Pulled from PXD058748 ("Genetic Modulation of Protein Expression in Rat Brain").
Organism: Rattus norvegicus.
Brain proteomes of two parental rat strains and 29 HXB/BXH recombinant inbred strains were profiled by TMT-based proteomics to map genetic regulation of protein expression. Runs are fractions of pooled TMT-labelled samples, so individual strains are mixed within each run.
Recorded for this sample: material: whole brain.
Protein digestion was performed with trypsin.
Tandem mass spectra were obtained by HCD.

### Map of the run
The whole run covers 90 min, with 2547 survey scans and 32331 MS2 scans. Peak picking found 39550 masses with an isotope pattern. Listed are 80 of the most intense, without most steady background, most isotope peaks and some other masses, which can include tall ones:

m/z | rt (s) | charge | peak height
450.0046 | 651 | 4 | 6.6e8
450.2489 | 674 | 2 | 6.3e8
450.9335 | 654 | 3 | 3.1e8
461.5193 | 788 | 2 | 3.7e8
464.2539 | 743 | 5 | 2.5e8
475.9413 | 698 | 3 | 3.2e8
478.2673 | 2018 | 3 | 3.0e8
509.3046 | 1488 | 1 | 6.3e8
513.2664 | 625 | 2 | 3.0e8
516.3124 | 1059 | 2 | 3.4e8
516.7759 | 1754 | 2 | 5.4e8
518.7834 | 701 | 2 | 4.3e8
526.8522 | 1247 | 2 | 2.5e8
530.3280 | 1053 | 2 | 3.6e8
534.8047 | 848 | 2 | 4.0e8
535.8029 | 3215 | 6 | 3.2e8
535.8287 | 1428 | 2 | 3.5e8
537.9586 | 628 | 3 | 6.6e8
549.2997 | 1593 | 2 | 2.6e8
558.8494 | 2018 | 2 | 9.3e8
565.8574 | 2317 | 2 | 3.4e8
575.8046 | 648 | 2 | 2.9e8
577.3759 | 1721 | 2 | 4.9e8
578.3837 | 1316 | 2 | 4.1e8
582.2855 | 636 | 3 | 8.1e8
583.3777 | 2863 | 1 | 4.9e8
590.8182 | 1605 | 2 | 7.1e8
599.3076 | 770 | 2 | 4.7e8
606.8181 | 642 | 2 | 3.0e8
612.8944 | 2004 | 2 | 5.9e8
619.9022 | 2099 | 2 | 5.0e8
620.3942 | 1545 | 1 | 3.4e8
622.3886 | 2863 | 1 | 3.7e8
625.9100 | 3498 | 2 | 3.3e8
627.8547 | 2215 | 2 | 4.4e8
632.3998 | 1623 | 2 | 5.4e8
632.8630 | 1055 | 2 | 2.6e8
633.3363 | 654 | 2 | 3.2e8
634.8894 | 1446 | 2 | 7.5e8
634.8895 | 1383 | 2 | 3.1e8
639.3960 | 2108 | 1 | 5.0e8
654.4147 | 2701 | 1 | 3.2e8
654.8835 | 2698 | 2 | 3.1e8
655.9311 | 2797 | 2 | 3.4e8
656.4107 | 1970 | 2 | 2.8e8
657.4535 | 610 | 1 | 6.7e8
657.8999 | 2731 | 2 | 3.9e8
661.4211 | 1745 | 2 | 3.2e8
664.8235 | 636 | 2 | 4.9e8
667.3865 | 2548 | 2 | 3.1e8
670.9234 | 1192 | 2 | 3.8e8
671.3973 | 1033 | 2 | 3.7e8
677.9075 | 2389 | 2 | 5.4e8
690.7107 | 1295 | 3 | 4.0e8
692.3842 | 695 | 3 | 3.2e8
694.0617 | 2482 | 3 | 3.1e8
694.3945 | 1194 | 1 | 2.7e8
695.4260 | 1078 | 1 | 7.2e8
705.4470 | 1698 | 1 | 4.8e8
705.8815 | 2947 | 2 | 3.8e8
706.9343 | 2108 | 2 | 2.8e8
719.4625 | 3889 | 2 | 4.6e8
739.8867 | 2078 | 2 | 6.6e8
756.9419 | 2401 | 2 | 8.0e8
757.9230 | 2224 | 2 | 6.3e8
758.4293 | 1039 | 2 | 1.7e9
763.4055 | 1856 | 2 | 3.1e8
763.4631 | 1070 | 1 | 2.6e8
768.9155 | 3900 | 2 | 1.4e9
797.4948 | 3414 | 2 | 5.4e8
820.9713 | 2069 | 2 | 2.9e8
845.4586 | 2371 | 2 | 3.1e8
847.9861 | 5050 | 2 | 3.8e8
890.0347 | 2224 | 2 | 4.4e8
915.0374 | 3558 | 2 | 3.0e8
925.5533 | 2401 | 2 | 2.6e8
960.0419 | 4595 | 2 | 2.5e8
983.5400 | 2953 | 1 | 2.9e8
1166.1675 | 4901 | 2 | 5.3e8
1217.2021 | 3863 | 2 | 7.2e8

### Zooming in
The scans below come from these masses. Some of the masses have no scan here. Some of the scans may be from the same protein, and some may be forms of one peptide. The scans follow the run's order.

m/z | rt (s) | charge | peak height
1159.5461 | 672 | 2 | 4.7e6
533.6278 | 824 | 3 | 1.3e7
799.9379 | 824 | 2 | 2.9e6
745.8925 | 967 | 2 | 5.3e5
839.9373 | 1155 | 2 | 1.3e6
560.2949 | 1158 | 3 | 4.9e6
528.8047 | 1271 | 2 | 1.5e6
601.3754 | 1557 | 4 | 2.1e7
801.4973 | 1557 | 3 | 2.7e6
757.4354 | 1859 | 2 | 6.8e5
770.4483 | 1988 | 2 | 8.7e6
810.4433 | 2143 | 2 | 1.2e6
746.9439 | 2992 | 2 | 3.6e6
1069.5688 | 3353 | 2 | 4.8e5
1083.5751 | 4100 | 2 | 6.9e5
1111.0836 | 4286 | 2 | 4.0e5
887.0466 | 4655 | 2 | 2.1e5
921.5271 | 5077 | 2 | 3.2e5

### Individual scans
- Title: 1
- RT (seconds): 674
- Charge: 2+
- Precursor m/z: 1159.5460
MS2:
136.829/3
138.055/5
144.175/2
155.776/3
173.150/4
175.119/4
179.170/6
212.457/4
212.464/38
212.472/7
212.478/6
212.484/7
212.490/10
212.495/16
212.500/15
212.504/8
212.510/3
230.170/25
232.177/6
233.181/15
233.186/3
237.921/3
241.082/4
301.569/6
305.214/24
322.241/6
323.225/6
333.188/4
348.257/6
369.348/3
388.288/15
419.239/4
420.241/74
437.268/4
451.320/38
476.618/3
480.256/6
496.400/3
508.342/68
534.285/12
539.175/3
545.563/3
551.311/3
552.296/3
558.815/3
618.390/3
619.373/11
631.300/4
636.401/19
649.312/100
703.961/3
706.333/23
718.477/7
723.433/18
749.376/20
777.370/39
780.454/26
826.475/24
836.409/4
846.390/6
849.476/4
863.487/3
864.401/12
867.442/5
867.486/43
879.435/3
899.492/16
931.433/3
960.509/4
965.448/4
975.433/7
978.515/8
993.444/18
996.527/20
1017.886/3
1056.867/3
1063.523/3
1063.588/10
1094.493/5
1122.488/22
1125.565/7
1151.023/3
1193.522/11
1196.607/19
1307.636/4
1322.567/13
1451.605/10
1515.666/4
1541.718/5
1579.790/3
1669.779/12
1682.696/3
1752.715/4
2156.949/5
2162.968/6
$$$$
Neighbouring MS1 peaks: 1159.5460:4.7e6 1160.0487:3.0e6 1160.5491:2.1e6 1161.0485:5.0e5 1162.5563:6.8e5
Best match: [TMTpro]-DNDGASEEAEESGSQGK[TMTpro]
Probability correct: 99%
Not ruled out: -
From: protein-serine/threonine phosphatase (Ppm1b, A0A0G2K7Q5)
Labelled peaks:
ion	m/z
intact tag	305.214
b1	420.241
y1	451.320
y2	508.342
b2	534.285
y3-H2O	618.390
y3-NH3	619.373
b3-H2O	631.300
y3	636.401
b3	649.312
b4	706.333
y4	723.433
a5	749.376
b5	777.370
y5	780.454
a6	836.409
b6-H2O	846.390
y6-H2O	849.476
b6	864.401
y6	867.486
a7	965.448
b7-H2O	975.433
y7-H2O	978.515
b7	993.444
y7	996.527
a8	1094.493
b8	1122.488
y8	1125.565
b9	1193.522
y9	1196.607
y10-H2O	1307.636
b10	1322.567
b11	1451.605
y12	1541.718
y14	1669.779
b14	1682.696

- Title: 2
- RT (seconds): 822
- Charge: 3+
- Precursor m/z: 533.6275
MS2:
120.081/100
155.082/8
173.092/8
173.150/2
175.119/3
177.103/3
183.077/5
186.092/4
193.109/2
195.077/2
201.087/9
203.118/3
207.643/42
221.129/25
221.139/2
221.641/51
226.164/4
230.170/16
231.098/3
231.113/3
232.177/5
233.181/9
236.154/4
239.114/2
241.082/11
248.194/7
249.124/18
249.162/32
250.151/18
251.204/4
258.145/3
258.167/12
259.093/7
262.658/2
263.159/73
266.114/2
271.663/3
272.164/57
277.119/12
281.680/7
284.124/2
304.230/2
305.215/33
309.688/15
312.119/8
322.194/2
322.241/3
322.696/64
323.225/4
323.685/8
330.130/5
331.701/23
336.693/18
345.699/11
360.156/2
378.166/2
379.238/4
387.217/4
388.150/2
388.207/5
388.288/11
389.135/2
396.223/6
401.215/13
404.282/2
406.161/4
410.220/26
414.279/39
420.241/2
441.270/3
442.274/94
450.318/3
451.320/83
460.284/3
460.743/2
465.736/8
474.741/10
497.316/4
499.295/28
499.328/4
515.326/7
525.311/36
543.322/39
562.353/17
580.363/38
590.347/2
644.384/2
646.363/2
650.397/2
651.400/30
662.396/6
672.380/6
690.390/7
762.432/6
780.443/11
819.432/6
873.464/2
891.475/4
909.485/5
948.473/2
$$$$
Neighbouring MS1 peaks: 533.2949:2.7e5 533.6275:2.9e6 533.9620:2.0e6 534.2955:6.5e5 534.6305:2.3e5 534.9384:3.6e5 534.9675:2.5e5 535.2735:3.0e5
Best match: [TMTpro]-HTFEEAEK[TMTpro]
Probability correct: 99%
Not ruled out: -
From: Serine/threonine-protein kinase mTOR (Mtor, P42346)
Labelled peaks:
ion	m/z
imm(F)	120.081
EA-CO internal	173.092
EA-H2O internal	183.077
EA internal	201.087
TF-CO internal	221.129
b1++	221.641
y1++	226.164
EE-CO internal	231.098
TF-H2O internal	231.113
EE-H2O internal	241.082
TF internal	249.124
EE internal	259.093
b2-H2O++	263.159
b2++	272.164
FE internal	277.119
y2-H2O++	281.680
intact tag	305.215
EEA-H2O internal	312.119
EEA internal	330.130
b3-H2O++	336.693
b3++	345.699
TFE-H2O internal	360.156
TFE internal	378.166
FEE-H2O internal	388.150
b4-H2O++	401.215
FEE internal	406.161
b4++	410.220
a1	414.279
b1	442.274
y1	451.320
b5-H2O++	465.736
b5++	474.741
a2	515.326
b2-H2O	525.311
b2	543.322
y2-H2O	562.353
y2	580.363
y3	651.400
a3	662.396
b3-H2O	672.380
b3	690.390
y4-H2O	762.432
y4	780.443
b4	819.432
y5-H2O	891.475
y5	909.485
b5	948.473

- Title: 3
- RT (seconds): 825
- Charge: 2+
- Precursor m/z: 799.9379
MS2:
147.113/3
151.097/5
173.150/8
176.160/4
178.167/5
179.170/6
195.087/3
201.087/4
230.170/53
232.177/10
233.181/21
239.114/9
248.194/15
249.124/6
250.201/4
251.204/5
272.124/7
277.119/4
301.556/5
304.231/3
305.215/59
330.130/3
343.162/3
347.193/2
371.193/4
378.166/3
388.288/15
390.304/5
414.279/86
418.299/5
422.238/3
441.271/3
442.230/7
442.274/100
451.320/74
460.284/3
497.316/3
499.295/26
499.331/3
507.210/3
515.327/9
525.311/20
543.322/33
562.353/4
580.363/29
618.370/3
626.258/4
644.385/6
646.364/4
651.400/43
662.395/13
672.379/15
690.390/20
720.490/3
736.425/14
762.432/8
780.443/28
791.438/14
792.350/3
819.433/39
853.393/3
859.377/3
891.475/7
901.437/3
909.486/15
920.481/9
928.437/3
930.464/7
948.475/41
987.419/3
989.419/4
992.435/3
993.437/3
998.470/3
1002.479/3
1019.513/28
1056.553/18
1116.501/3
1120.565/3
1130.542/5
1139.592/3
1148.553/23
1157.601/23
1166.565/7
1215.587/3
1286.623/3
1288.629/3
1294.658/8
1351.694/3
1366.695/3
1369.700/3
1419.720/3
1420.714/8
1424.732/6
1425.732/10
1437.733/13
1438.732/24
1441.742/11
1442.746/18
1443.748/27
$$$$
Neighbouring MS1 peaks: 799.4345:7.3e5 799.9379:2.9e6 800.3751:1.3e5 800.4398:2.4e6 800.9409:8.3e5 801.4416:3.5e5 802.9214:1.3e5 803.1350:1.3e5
The same neutral mass as scan 2, in a different charge state and at about the same time. The peaks in common include that scan's b3, b4, b5, y1, y2, y3, y4 and y5.
Best match: [TMTpro]-HTFEEAEK[TMTpro]
Probability correct: 99%
Not ruled out: -
From: Serine/threonine-protein kinase mTOR (Mtor, P42346)
Labelled peaks:
ion	m/z
EA internal	201.087
TF internal	249.124
FE internal	277.119
intact tag	305.215
EEA internal	330.130
TFE internal	378.166
a1	414.279
b1	442.274
y1	451.320
TFEE internal	507.210
a2	515.327
b2-H2O	525.311
b2	543.322
y2-H2O	562.353
y2	580.363
y3	651.400
a3	662.395
b3-H2O	672.379
b3	690.390
y4-H2O	762.432
y4	780.443
a4	791.438
b4	819.433
y5-H2O	891.475
y5	909.486
a5	920.481
b5-H2O	930.464
b5	948.475
b6	1019.513
y6	1056.553
a7	1120.565
b7-H2O	1130.542
y7-H2O	1139.592
b7	1148.553
y7	1157.601

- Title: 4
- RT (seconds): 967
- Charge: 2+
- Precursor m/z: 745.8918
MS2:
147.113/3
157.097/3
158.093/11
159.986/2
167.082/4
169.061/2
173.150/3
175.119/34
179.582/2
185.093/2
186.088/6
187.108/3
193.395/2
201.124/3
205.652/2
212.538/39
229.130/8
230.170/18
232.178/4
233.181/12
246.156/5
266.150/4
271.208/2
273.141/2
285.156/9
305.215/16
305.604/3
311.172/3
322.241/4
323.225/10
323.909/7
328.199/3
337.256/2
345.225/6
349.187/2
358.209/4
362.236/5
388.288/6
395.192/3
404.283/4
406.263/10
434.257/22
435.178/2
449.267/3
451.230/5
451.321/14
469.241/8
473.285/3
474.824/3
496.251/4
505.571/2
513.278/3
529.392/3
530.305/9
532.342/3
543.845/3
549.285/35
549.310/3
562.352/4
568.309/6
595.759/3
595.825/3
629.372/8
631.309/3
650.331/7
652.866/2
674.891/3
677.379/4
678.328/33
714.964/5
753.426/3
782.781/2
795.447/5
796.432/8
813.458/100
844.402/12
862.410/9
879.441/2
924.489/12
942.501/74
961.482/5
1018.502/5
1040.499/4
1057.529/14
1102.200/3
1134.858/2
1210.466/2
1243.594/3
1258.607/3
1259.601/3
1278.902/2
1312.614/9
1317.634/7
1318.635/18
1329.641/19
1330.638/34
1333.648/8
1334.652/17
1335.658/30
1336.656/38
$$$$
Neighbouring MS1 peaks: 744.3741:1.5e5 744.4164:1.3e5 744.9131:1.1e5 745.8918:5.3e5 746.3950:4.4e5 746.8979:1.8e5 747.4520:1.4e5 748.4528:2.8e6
Best match: [TMTpro]-EDEPSVGQVAR
Probability correct: 99%
Not ruled out: -
From: (E3-independent) E2 ubiquitin-conjugating enzyme (Ube2o, A0A8I6A0W6)
Labelled peaks:
ion	m/z
VG internal	157.097
y1-NH3	158.093
PS-H2O internal	167.082
y1	175.119
PS internal	185.093
GQ internal	186.088
SV internal	187.108
y2-NH3	229.130
y2	246.156
VGQ internal	285.156
intact tag	305.215
y3-NH3	328.199
y3	345.225
a1	406.263
b1	434.257
PSVGQ internal	469.241
y4	473.285
y5-NH3	513.278
y5	530.305
b2	549.285
PSVGQV internal	568.309
y6	629.372
a3	650.331
b3	678.328
y8-H2O	795.447
y8-NH3	796.432
y8	813.458
b5-H2O	844.402
b5	862.410
y9-H2O	924.489
y9	942.501
b6	961.482
b7	1018.502
y10-NH3	1040.499
y10	1057.529

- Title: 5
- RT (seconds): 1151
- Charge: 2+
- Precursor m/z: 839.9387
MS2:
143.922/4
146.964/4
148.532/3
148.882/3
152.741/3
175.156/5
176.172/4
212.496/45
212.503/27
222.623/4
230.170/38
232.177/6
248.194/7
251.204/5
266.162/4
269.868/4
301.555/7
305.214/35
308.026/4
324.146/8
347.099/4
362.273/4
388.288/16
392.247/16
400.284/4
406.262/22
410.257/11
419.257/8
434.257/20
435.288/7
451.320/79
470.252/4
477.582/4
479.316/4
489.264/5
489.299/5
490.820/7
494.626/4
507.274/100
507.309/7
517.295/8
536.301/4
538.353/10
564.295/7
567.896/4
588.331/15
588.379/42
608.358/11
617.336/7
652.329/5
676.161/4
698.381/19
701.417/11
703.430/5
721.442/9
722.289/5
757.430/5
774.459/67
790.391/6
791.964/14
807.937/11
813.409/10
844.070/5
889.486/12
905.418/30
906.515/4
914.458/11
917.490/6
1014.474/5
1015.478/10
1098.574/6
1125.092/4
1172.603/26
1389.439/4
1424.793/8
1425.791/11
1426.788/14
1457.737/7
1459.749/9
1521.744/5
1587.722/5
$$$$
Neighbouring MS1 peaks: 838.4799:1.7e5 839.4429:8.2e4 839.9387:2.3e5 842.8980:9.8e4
Best match: [TMTpro]-EM[Oxidation]AITDC[Carbamidomethyl]SK[TMTpro]
Probability correct: 99%
Not ruled out: -
From: Tetratricopeptide repeat domain 1 (Ttc1, A0ABK0LFF9)
Labelled peaks:
ion	m/z
intact tag	305.214
a1	406.262
b1	434.257
y1	451.320
b2-CH4SO	517.295
y2	538.353
b3-CH4SO	588.331
b3	652.329
y3	698.381
b4-CH4SO	701.417
precursor-CH4SO++	807.937
y4	813.409
y5	914.458
b6-CH4SO	917.490
y7	1098.574

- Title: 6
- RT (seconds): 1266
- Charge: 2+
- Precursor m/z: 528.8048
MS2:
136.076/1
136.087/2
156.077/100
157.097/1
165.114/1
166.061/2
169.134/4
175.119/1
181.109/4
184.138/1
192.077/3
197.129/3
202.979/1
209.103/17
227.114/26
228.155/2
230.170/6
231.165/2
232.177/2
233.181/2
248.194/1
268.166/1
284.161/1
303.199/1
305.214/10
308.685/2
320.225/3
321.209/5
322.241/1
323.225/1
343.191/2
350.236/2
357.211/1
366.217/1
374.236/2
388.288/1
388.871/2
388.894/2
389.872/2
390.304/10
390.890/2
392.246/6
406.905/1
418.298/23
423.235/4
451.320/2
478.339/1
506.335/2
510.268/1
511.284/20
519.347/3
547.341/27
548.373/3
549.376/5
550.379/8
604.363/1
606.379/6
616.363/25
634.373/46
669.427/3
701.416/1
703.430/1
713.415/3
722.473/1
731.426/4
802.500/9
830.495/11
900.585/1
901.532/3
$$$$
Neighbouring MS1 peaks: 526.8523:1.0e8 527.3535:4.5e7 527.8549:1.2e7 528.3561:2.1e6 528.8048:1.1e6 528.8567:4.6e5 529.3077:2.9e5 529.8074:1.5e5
Best match: [TMTpro]-LESPVAH
Probability correct: 99%
Not ruled out: -
From: E3 ubiquitin-protein ligase synoviolin (Syvn1, A6HZC0)
Labelled peaks:
ion	m/z
y1	156.077
PV-CO internal	169.134
PV internal	197.129
y2-H2O	209.103
y2	227.114
PVA internal	268.166
SPV internal	284.161
intact tag	305.214
a1	390.304
b1	418.298
y4	423.235
y5	510.268
a2	519.347
b2	547.341
a3	606.379
b3-H2O	616.363
b3	634.373
a4	703.430
b4-H2O	713.415
b4	731.426
a5	802.500
b5	830.495
b6	901.532

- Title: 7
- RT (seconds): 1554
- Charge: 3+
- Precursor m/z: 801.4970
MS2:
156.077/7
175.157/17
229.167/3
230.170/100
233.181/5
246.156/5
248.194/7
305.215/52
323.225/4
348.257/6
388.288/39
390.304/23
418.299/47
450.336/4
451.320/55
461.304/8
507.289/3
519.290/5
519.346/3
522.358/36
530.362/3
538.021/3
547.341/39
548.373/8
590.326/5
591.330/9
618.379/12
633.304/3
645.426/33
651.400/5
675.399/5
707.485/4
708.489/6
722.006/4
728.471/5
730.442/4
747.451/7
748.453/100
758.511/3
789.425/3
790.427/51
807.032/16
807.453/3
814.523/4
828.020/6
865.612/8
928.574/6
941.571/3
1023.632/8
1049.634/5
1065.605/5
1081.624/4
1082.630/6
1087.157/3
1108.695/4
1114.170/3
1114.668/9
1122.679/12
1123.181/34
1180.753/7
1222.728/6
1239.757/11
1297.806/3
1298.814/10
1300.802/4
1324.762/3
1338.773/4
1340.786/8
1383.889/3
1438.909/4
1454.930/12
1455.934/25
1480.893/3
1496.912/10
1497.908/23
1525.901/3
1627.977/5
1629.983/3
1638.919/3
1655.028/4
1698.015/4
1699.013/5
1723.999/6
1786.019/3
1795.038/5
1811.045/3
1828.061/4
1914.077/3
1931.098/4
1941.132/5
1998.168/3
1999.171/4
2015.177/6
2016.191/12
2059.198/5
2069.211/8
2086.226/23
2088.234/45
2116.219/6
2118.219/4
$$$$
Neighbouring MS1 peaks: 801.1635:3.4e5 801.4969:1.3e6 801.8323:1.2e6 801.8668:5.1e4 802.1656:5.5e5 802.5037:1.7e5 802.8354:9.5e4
Best match: [TMTpro]-LEAGDK[TMTpro]K[TMTpro]PEAK[TMTpro]
Probability correct: 99%
Not ruled out: -
From: NADH dehydrogenase [ubiquinone] iron-sulfur protein 3, mitochondrial (Ndufs3, D3ZG43)
Labelled peaks:
ion	m/z
intact tag	305.215
a1	390.304
b1	418.299
y1	451.320
a2	519.346
y2	522.358
b2	547.341
b3	618.379
y3	651.400
b4	675.399
y4-H2O	730.442
y4	748.453
b5	790.427
y6++	807.032
b7++	828.020
y9++	928.574
y5	1180.753
b6	1222.728
b7	1655.028

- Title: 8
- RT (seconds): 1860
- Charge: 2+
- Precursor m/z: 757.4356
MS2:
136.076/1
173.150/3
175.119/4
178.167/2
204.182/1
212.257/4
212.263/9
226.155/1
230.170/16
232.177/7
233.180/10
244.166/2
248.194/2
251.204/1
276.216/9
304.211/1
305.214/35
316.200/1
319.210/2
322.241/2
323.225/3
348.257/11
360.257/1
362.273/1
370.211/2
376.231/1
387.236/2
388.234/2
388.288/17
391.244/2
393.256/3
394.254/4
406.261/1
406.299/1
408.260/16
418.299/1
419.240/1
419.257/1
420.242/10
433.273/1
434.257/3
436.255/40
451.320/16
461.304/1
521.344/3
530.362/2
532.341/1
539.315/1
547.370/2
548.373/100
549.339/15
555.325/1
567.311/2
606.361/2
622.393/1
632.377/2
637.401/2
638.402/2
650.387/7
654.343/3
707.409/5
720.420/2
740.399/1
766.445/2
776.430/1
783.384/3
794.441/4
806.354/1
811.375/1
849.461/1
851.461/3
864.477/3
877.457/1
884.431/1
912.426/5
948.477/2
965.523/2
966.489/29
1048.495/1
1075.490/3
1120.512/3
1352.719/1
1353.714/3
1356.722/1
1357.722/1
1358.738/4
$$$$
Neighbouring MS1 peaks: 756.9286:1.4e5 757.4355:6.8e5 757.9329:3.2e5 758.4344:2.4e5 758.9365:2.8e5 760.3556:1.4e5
Best match: [TMTpro]-MLTGSGDPK[TMTpro]
Probability correct: 90%
Not ruled out: -
From: Cytochrome b-c1 complex subunit 6, mitochondrial (Uqcrh, Q5M9I5)
Labelled peaks:
ion	m/z
intact tag	305.214
a1	408.260
b1	436.255
y1	451.320
a2	521.344
y2-H2O	530.362
y2	548.373
b2	549.339
a3	622.393
b3-H2O	632.377
b3	650.387
b4	707.409
y4	720.420
a5	766.445
b5-H2O	776.430
b5	794.441
b6	851.461
y6	864.477
b7-H2O	948.477
y7	965.523
b7	966.489

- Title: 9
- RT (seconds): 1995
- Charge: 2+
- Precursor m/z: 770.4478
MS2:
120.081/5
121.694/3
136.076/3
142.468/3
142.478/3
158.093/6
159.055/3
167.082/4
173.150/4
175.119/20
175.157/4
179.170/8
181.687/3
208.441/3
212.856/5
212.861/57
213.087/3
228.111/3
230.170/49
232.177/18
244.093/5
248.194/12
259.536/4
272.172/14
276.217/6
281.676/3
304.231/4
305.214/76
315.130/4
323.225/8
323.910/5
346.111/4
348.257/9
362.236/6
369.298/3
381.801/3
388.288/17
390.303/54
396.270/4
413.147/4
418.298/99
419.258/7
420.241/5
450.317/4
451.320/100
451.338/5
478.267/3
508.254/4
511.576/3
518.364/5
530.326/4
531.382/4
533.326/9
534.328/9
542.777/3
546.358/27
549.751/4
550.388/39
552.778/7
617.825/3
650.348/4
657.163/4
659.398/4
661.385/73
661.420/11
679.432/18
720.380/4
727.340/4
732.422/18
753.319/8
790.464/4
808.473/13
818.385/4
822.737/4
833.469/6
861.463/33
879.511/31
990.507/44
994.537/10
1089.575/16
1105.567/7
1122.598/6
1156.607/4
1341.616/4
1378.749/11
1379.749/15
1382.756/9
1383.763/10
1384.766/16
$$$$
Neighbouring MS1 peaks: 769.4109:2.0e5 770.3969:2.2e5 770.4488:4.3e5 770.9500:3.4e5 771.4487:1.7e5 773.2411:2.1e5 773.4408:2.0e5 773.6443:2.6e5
Best match: [TMTpro]-LQDAEEVK[TMTpro]
Probability correct: 99%
Not ruled out: -
From: Kinesin heavy chain isoform 5C (Kif5c, P56536)
Labelled peaks:
ion	m/z
QD internal	244.093
intact tag	305.214
QDA internal	315.130
a1	390.303
b1	418.298
y1	451.320
a2	518.364
b2	546.358
y2	550.388
b3	661.385
y3-H2O	661.420
y3	679.432
b4	732.422
y4-H2O	790.464
y4	808.473
a5	833.469
b5	861.463
y5	879.511
b6	990.507
y6	994.537
b7	1089.575
y7-NH3	1105.567
y7	1122.598

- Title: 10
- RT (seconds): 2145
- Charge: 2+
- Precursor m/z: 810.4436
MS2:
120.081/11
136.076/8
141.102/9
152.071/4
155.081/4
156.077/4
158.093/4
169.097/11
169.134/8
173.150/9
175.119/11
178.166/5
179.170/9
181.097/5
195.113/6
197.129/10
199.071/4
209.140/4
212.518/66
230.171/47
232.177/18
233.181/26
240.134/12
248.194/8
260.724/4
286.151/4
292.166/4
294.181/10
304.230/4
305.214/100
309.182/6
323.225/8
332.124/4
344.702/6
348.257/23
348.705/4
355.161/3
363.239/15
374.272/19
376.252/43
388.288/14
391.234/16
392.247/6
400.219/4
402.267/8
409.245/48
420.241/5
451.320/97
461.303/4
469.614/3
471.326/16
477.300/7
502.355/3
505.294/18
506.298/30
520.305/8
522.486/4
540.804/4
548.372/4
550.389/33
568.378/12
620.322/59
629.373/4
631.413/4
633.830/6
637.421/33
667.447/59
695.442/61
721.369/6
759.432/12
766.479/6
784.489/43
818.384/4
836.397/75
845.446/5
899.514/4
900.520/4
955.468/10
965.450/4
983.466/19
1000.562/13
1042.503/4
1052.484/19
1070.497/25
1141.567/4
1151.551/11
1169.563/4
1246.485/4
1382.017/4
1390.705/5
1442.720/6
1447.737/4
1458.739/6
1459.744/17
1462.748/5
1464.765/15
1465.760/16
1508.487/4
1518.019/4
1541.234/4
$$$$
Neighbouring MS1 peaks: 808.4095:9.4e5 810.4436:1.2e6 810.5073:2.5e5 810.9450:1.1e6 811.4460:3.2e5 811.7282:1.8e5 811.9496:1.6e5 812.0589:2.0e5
Best match: [TMTpro]-AEDTDFSVK[TMTpro]
Probability correct: 99%
Not ruled out: -
From: Neuronal acetylcholine receptor subunit alpha-4 (Chrna4, P09483)
Labelled peaks:
ion	m/z
imm(F)	120.081
intact tag	305.214
a1	348.257
b1	376.252
y1	451.320
a2	477.300
b2	505.294
y2	550.389
b3	620.322
y3	637.421
b4	721.369
y4-H2O	766.479
y4	784.489
b5-H2O	818.384
b5	836.397
y5	899.514
a6	955.468
b6-H2O	965.450
b6	983.466
y6	1000.562
a7	1042.503
b7-H2O	1052.484
b7	1070.497
a8	1141.567
b8-H2O	1151.551
b8	1169.563

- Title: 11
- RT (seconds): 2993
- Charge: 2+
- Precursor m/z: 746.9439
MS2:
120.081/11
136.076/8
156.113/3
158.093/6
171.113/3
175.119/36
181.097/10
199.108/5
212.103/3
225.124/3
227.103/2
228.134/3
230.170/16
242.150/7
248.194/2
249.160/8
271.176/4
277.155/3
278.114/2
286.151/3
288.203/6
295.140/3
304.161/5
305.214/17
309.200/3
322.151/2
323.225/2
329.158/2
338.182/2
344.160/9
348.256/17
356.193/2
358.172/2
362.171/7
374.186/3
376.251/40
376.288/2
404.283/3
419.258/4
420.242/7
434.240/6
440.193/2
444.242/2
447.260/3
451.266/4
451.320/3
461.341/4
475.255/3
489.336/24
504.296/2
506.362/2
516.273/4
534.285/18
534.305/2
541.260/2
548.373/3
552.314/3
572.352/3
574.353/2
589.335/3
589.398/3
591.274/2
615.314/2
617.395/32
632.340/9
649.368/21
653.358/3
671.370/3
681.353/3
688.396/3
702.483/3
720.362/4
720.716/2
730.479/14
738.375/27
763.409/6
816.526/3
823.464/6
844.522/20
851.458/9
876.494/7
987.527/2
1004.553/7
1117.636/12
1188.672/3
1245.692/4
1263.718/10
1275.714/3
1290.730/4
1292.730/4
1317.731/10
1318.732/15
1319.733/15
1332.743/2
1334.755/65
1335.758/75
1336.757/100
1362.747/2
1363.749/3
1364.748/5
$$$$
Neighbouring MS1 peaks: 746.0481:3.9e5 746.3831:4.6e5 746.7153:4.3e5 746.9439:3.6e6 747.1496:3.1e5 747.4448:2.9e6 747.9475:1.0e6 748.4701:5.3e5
Best match: [TMTpro]-AIQLNPTYIR
Probability correct: 99%
Not ruled out: -
From: Tetratricopeptide repeat domain 1 (Ttc1, A0ABK0LFF9)
Labelled peaks:
ion	m/z
imm(Y)	136.076
y1-NH3	158.093
y1	175.119
y2-NH3	271.176
y2	288.203
intact tag	305.214
PTY-H2O internal	344.160
a1	348.256
QLN internal	356.193
PTY internal	362.171
b1	376.251
y3-NH3	434.240
y3	451.266
a2	461.341
PTYI internal	475.255
b2	489.336
y4-H2O	534.305
y4	552.314
a3	589.398
b3	617.395
y5-NH3	632.340
y5	649.368
a4	702.483
b4	730.479
y6	763.409
a5	816.526
b5	844.522
y7	876.494
y8-NH3	987.527
y8	1004.553
y9	1117.636

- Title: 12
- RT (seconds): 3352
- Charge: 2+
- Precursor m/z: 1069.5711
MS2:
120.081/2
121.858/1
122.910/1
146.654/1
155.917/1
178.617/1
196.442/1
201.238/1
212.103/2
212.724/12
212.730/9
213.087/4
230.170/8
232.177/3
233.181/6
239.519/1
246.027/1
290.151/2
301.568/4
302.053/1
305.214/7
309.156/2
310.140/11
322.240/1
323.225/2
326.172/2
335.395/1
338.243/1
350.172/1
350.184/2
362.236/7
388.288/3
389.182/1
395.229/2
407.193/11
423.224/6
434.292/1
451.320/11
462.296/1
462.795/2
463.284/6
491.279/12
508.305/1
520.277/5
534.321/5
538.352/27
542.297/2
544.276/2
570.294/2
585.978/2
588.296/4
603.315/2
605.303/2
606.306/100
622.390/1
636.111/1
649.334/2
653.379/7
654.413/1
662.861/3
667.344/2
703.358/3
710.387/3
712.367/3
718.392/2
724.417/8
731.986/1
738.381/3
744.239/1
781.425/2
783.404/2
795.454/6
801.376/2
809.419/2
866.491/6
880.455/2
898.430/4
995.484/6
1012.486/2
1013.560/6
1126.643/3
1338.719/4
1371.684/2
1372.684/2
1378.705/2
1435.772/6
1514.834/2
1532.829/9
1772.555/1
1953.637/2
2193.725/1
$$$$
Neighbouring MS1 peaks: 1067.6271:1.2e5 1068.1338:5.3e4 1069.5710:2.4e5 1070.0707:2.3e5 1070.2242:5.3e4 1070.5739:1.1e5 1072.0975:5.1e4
Best match: [TMTpro]-GEDPPPDIFAAADSK[TMTpro]
Probability correct: 99%
Not ruled out: -
From: AT-rich interaction domain 1A (Arid1a, D4A3E3)
Labelled peaks:
ion	m/z
imm(F)	120.081
DP internal	213.087
FAA internal	290.151
intact tag	305.214
DPP internal	310.140
PDI internal	326.172
b1	362.236
DPPP internal	407.193
PPDI internal	423.224
y1-NH3	434.292
y1	451.320
a2	463.284
b2	491.279
PPPDI internal	520.277
y2	538.352
PDIFA internal	544.276
PPDIF internal	570.294
b3-H2O	588.296
b3	606.306
y3	653.379
PPPDIF internal	667.344
b4	703.358
y11++	718.392
y4	724.417
y5	795.454
y6	866.491
b7	1012.486
y7	1013.560
y8	1126.643
y10	1338.719
y11	1435.772
y12	1532.829

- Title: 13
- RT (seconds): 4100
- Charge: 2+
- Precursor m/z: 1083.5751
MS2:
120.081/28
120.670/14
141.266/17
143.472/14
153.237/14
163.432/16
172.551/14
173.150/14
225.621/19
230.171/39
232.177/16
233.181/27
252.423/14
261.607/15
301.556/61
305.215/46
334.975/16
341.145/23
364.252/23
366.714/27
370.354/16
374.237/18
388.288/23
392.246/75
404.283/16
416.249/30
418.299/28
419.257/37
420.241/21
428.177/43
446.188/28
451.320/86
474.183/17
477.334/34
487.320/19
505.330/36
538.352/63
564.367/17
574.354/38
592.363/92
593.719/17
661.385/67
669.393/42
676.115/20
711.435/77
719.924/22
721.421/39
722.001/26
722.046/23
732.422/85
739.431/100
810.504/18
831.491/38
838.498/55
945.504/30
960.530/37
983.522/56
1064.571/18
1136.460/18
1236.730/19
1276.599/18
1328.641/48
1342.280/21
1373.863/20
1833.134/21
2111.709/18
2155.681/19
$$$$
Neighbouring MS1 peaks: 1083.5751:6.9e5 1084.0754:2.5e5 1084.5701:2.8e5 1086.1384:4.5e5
Best match: [TMTpro]-SLSFVPGNDFEMSK[TMTpro]
Probability correct: 99%
Not ruled out: -
From: AT-rich interaction domain 1A (Arid1a, D4A3E3)
Labelled peaks:
ion	m/z
imm(F)	120.081
intact tag	305.215
a1	364.252
b1	392.246
y1	451.320
a2	477.334
b2-H2O	487.320
b2	505.330
y2	538.352
a3	564.367
b3-H2O	574.354
b3	592.363
y3	669.393
a4	711.435
b4-H2O	721.421
b4	739.431
a5	810.504
b5	838.498
y5	945.504
y9	1328.641

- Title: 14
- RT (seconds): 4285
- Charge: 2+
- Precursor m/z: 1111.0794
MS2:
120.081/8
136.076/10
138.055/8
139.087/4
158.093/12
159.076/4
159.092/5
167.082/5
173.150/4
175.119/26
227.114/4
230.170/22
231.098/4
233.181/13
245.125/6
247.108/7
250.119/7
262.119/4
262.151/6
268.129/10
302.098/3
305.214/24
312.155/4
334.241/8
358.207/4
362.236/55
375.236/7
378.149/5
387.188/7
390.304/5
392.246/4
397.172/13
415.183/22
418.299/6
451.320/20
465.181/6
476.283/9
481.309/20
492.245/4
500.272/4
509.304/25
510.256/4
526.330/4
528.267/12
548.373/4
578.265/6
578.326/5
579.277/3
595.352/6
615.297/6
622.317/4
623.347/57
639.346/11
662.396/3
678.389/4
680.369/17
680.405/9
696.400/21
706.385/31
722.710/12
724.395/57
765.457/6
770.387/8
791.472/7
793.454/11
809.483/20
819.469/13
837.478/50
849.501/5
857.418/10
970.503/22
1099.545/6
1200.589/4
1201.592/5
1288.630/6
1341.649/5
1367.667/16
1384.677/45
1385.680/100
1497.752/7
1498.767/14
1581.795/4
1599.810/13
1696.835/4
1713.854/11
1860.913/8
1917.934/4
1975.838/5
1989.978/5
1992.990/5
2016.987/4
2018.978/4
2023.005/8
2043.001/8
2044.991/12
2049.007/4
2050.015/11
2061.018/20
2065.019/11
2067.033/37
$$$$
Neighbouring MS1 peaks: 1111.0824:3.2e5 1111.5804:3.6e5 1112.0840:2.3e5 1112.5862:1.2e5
Best match: [TMTpro]-GFNTLPSTEISMYTLSR
Probability correct: 99%
Not ruled out: -
From: Voltage-dependent calcium channel gamma-2 subunit (Cacng2, Q71RJ2)
Labelled peaks:
ion	m/z
imm(F)	120.081
imm(Y)	136.076
y1-NH3	158.093
y1	175.119
TE internal	231.098
y2-NH3	245.125
FN internal	262.119
y2	262.151
intact tag	305.214
a1	334.241
y3-NH3	358.207
b1	362.236
y3	375.236
PSTE internal	415.183
y4	476.283
a2	481.309
b2	509.304
PSTEI internal	528.267
a3	595.352
PSTEIS internal	615.297
y5-NH3	622.317
b3	623.347
y5	639.346
a4	696.400
b4-H2O	706.385
b4	724.395
y6	770.387
a5	809.483
b5-H2O	819.469
b5	837.478
y7	857.418
y8	970.503
y9	1099.545
y10	1200.589
y10 13C	1201.592
y12	1384.677
y13	1497.752
y14-NH3	1581.795

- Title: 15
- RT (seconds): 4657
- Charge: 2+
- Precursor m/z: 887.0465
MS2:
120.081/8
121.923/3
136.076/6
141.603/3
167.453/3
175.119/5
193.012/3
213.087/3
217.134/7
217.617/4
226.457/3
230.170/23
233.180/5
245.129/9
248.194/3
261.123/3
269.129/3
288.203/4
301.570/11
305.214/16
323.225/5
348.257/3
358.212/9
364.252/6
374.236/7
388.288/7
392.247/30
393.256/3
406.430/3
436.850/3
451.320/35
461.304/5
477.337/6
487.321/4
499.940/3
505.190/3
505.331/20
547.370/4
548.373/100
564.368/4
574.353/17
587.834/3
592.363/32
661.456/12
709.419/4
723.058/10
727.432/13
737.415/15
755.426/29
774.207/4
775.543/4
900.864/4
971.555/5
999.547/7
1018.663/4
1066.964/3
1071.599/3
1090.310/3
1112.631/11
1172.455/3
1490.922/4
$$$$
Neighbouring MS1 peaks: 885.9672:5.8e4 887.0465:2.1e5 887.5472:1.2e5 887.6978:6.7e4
Best match: [TMTpro]-SLSYPFLLPK[TMTpro]
Probability correct: 99%
Not ruled out: -
From: Phospholipase D1 (Pld1, P70496)
Labelled peaks:
ion	m/z
imm(F)	120.081
imm(Y)	136.076
PF-CO internal	217.134
PF internal	245.129
YP internal	261.123
intact tag	305.214
PFL internal	358.212
a1	364.252
b1	392.247
y1	451.320
y5++	461.304
a2	477.337
b2-H2O	487.321
b2	505.331
y2	548.373
a3	564.368
b3-H2O	574.353
b3	592.363
y3	661.456
a4	727.432
b4-H2O	737.415
b4	755.426
a6	971.555
b6	999.547
y6	1018.663
b7	1112.631

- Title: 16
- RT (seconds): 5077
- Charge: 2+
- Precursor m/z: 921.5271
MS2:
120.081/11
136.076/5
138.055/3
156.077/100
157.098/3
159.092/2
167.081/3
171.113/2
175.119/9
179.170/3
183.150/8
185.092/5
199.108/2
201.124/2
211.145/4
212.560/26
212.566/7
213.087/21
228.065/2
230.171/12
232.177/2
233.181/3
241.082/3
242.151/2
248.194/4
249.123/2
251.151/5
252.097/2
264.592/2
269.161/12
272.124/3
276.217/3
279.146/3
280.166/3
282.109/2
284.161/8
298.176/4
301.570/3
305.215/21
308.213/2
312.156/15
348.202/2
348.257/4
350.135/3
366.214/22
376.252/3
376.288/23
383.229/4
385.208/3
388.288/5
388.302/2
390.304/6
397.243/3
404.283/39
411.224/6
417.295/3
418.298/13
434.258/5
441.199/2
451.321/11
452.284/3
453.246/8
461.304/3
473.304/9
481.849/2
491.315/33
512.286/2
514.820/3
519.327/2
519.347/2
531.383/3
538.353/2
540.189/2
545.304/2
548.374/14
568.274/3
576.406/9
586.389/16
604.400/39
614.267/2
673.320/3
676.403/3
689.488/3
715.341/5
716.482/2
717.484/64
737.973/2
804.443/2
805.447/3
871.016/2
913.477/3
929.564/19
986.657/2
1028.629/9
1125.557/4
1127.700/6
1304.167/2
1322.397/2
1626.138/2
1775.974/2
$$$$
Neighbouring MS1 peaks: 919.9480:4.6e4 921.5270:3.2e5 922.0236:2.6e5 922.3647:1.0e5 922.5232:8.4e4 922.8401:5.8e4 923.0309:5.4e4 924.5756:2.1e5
Best match: [TMTpro]-VSILPDVVFDSPLH
Probability correct: 90%
Not ruled out: -
From: Suppressor of fused homolog (Sufu, Q4V8C6)
Labelled peaks:
ion	m/z
imm(F)	120.081
y1	156.077
SP-CO internal	157.098
SP-H2O internal	167.081
LP-CO internal	183.150
SP internal	185.092
SI internal	201.124
LP internal	211.145
PD internal	213.087
y2-H2O	251.151
y2	269.161
SPL-H2O internal	280.166
SPL internal	298.176
intact tag	305.215
PDV internal	312.156
y3-H2O	348.202
FDS internal	350.135
y3	366.214
a1	376.288
b1	404.283
PDVV internal	411.224
y4	453.246
b2-H2O	473.304
b2	491.315
y5	568.274
a3	576.406
b3-H2O	586.389
b3	604.400
PDVVFD internal	673.320
a4	689.488
y6	715.341
b4	717.484
y8	913.477
b6	929.564
b7	1028.629
y10	1125.557
b8	1127.700

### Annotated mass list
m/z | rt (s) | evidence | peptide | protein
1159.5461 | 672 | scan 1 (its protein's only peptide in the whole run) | [TMTpro]-DNDGASEEAEESGSQGK[TMTpro] | Ppm1b (rests on one peptide)
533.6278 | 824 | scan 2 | [TMTpro]-HTFEEAEK[TMTpro] | Mtor
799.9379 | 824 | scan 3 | [TMTpro]-HTFEEAEK[TMTpro] | Mtor
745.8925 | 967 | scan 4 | [TMTpro]-EDEPSVGQVAR | Ube2o
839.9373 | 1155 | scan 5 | [TMTpro]-EM[Oxidation]AITDC[Carbamidomethyl]SK[TMTpro] | Ttc1
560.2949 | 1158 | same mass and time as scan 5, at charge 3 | [TMTpro]-EM[Oxidation]AITDC[Carbamidomethyl]SK[TMTpro] | Ttc1
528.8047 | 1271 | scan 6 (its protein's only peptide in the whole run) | [TMTpro]-LESPVAH | Syvn1 (rests on one peptide)
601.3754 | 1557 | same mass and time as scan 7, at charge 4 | [TMTpro]-LEAGDK[TMTpro]K[TMTpro]PEAK[TMTpro] | Ndufs3
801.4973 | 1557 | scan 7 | [TMTpro]-LEAGDK[TMTpro]K[TMTpro]PEAK[TMTpro] | Ndufs3
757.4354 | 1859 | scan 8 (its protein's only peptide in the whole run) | [TMTpro]-MLTGSGDPK[TMTpro] | Uqcrh (rests on one peptide)
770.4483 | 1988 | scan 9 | [TMTpro]-LQDAEEVK[TMTpro] | Kif5c
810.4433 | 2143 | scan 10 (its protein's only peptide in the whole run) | [TMTpro]-AEDTDFSVK[TMTpro] | Chrna4 (rests on one peptide)
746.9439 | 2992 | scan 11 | [TMTpro]-AIQLNPTYIR | Ttc1
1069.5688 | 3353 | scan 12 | [TMTpro]-GEDPPPDIFAAADSK[TMTpro] | Arid1a
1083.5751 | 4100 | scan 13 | [TMTpro]-SLSFVPGNDFEMSK[TMTpro] | Arid1a
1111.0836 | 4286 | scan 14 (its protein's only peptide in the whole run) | [TMTpro]-GFNTLPSTEISMYTLSR | Cacng2 (rests on one peptide)
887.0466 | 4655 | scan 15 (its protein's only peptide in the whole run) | [TMTpro]-SLSYPFLLPK[TMTpro] | Pld1 (rests on one peptide)
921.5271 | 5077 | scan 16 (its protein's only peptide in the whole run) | [TMTpro]-VSILPDVVFDSPLH | Sufu (rests on one peptide)

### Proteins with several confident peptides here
- Scans 5 and 11: 2 peptides of Tetratricopeptide repeat domain 1 (Ttc1, A0ABK0LFF9). These scans cover residues 172-190 of its 323 residues.
- Scans 12 and 13: 2 peptides of AT-rich interaction domain 1A (Arid1a, D4A3E3). These scans cover residues 1107-1121 and 1996-2009 of its 2291 residues.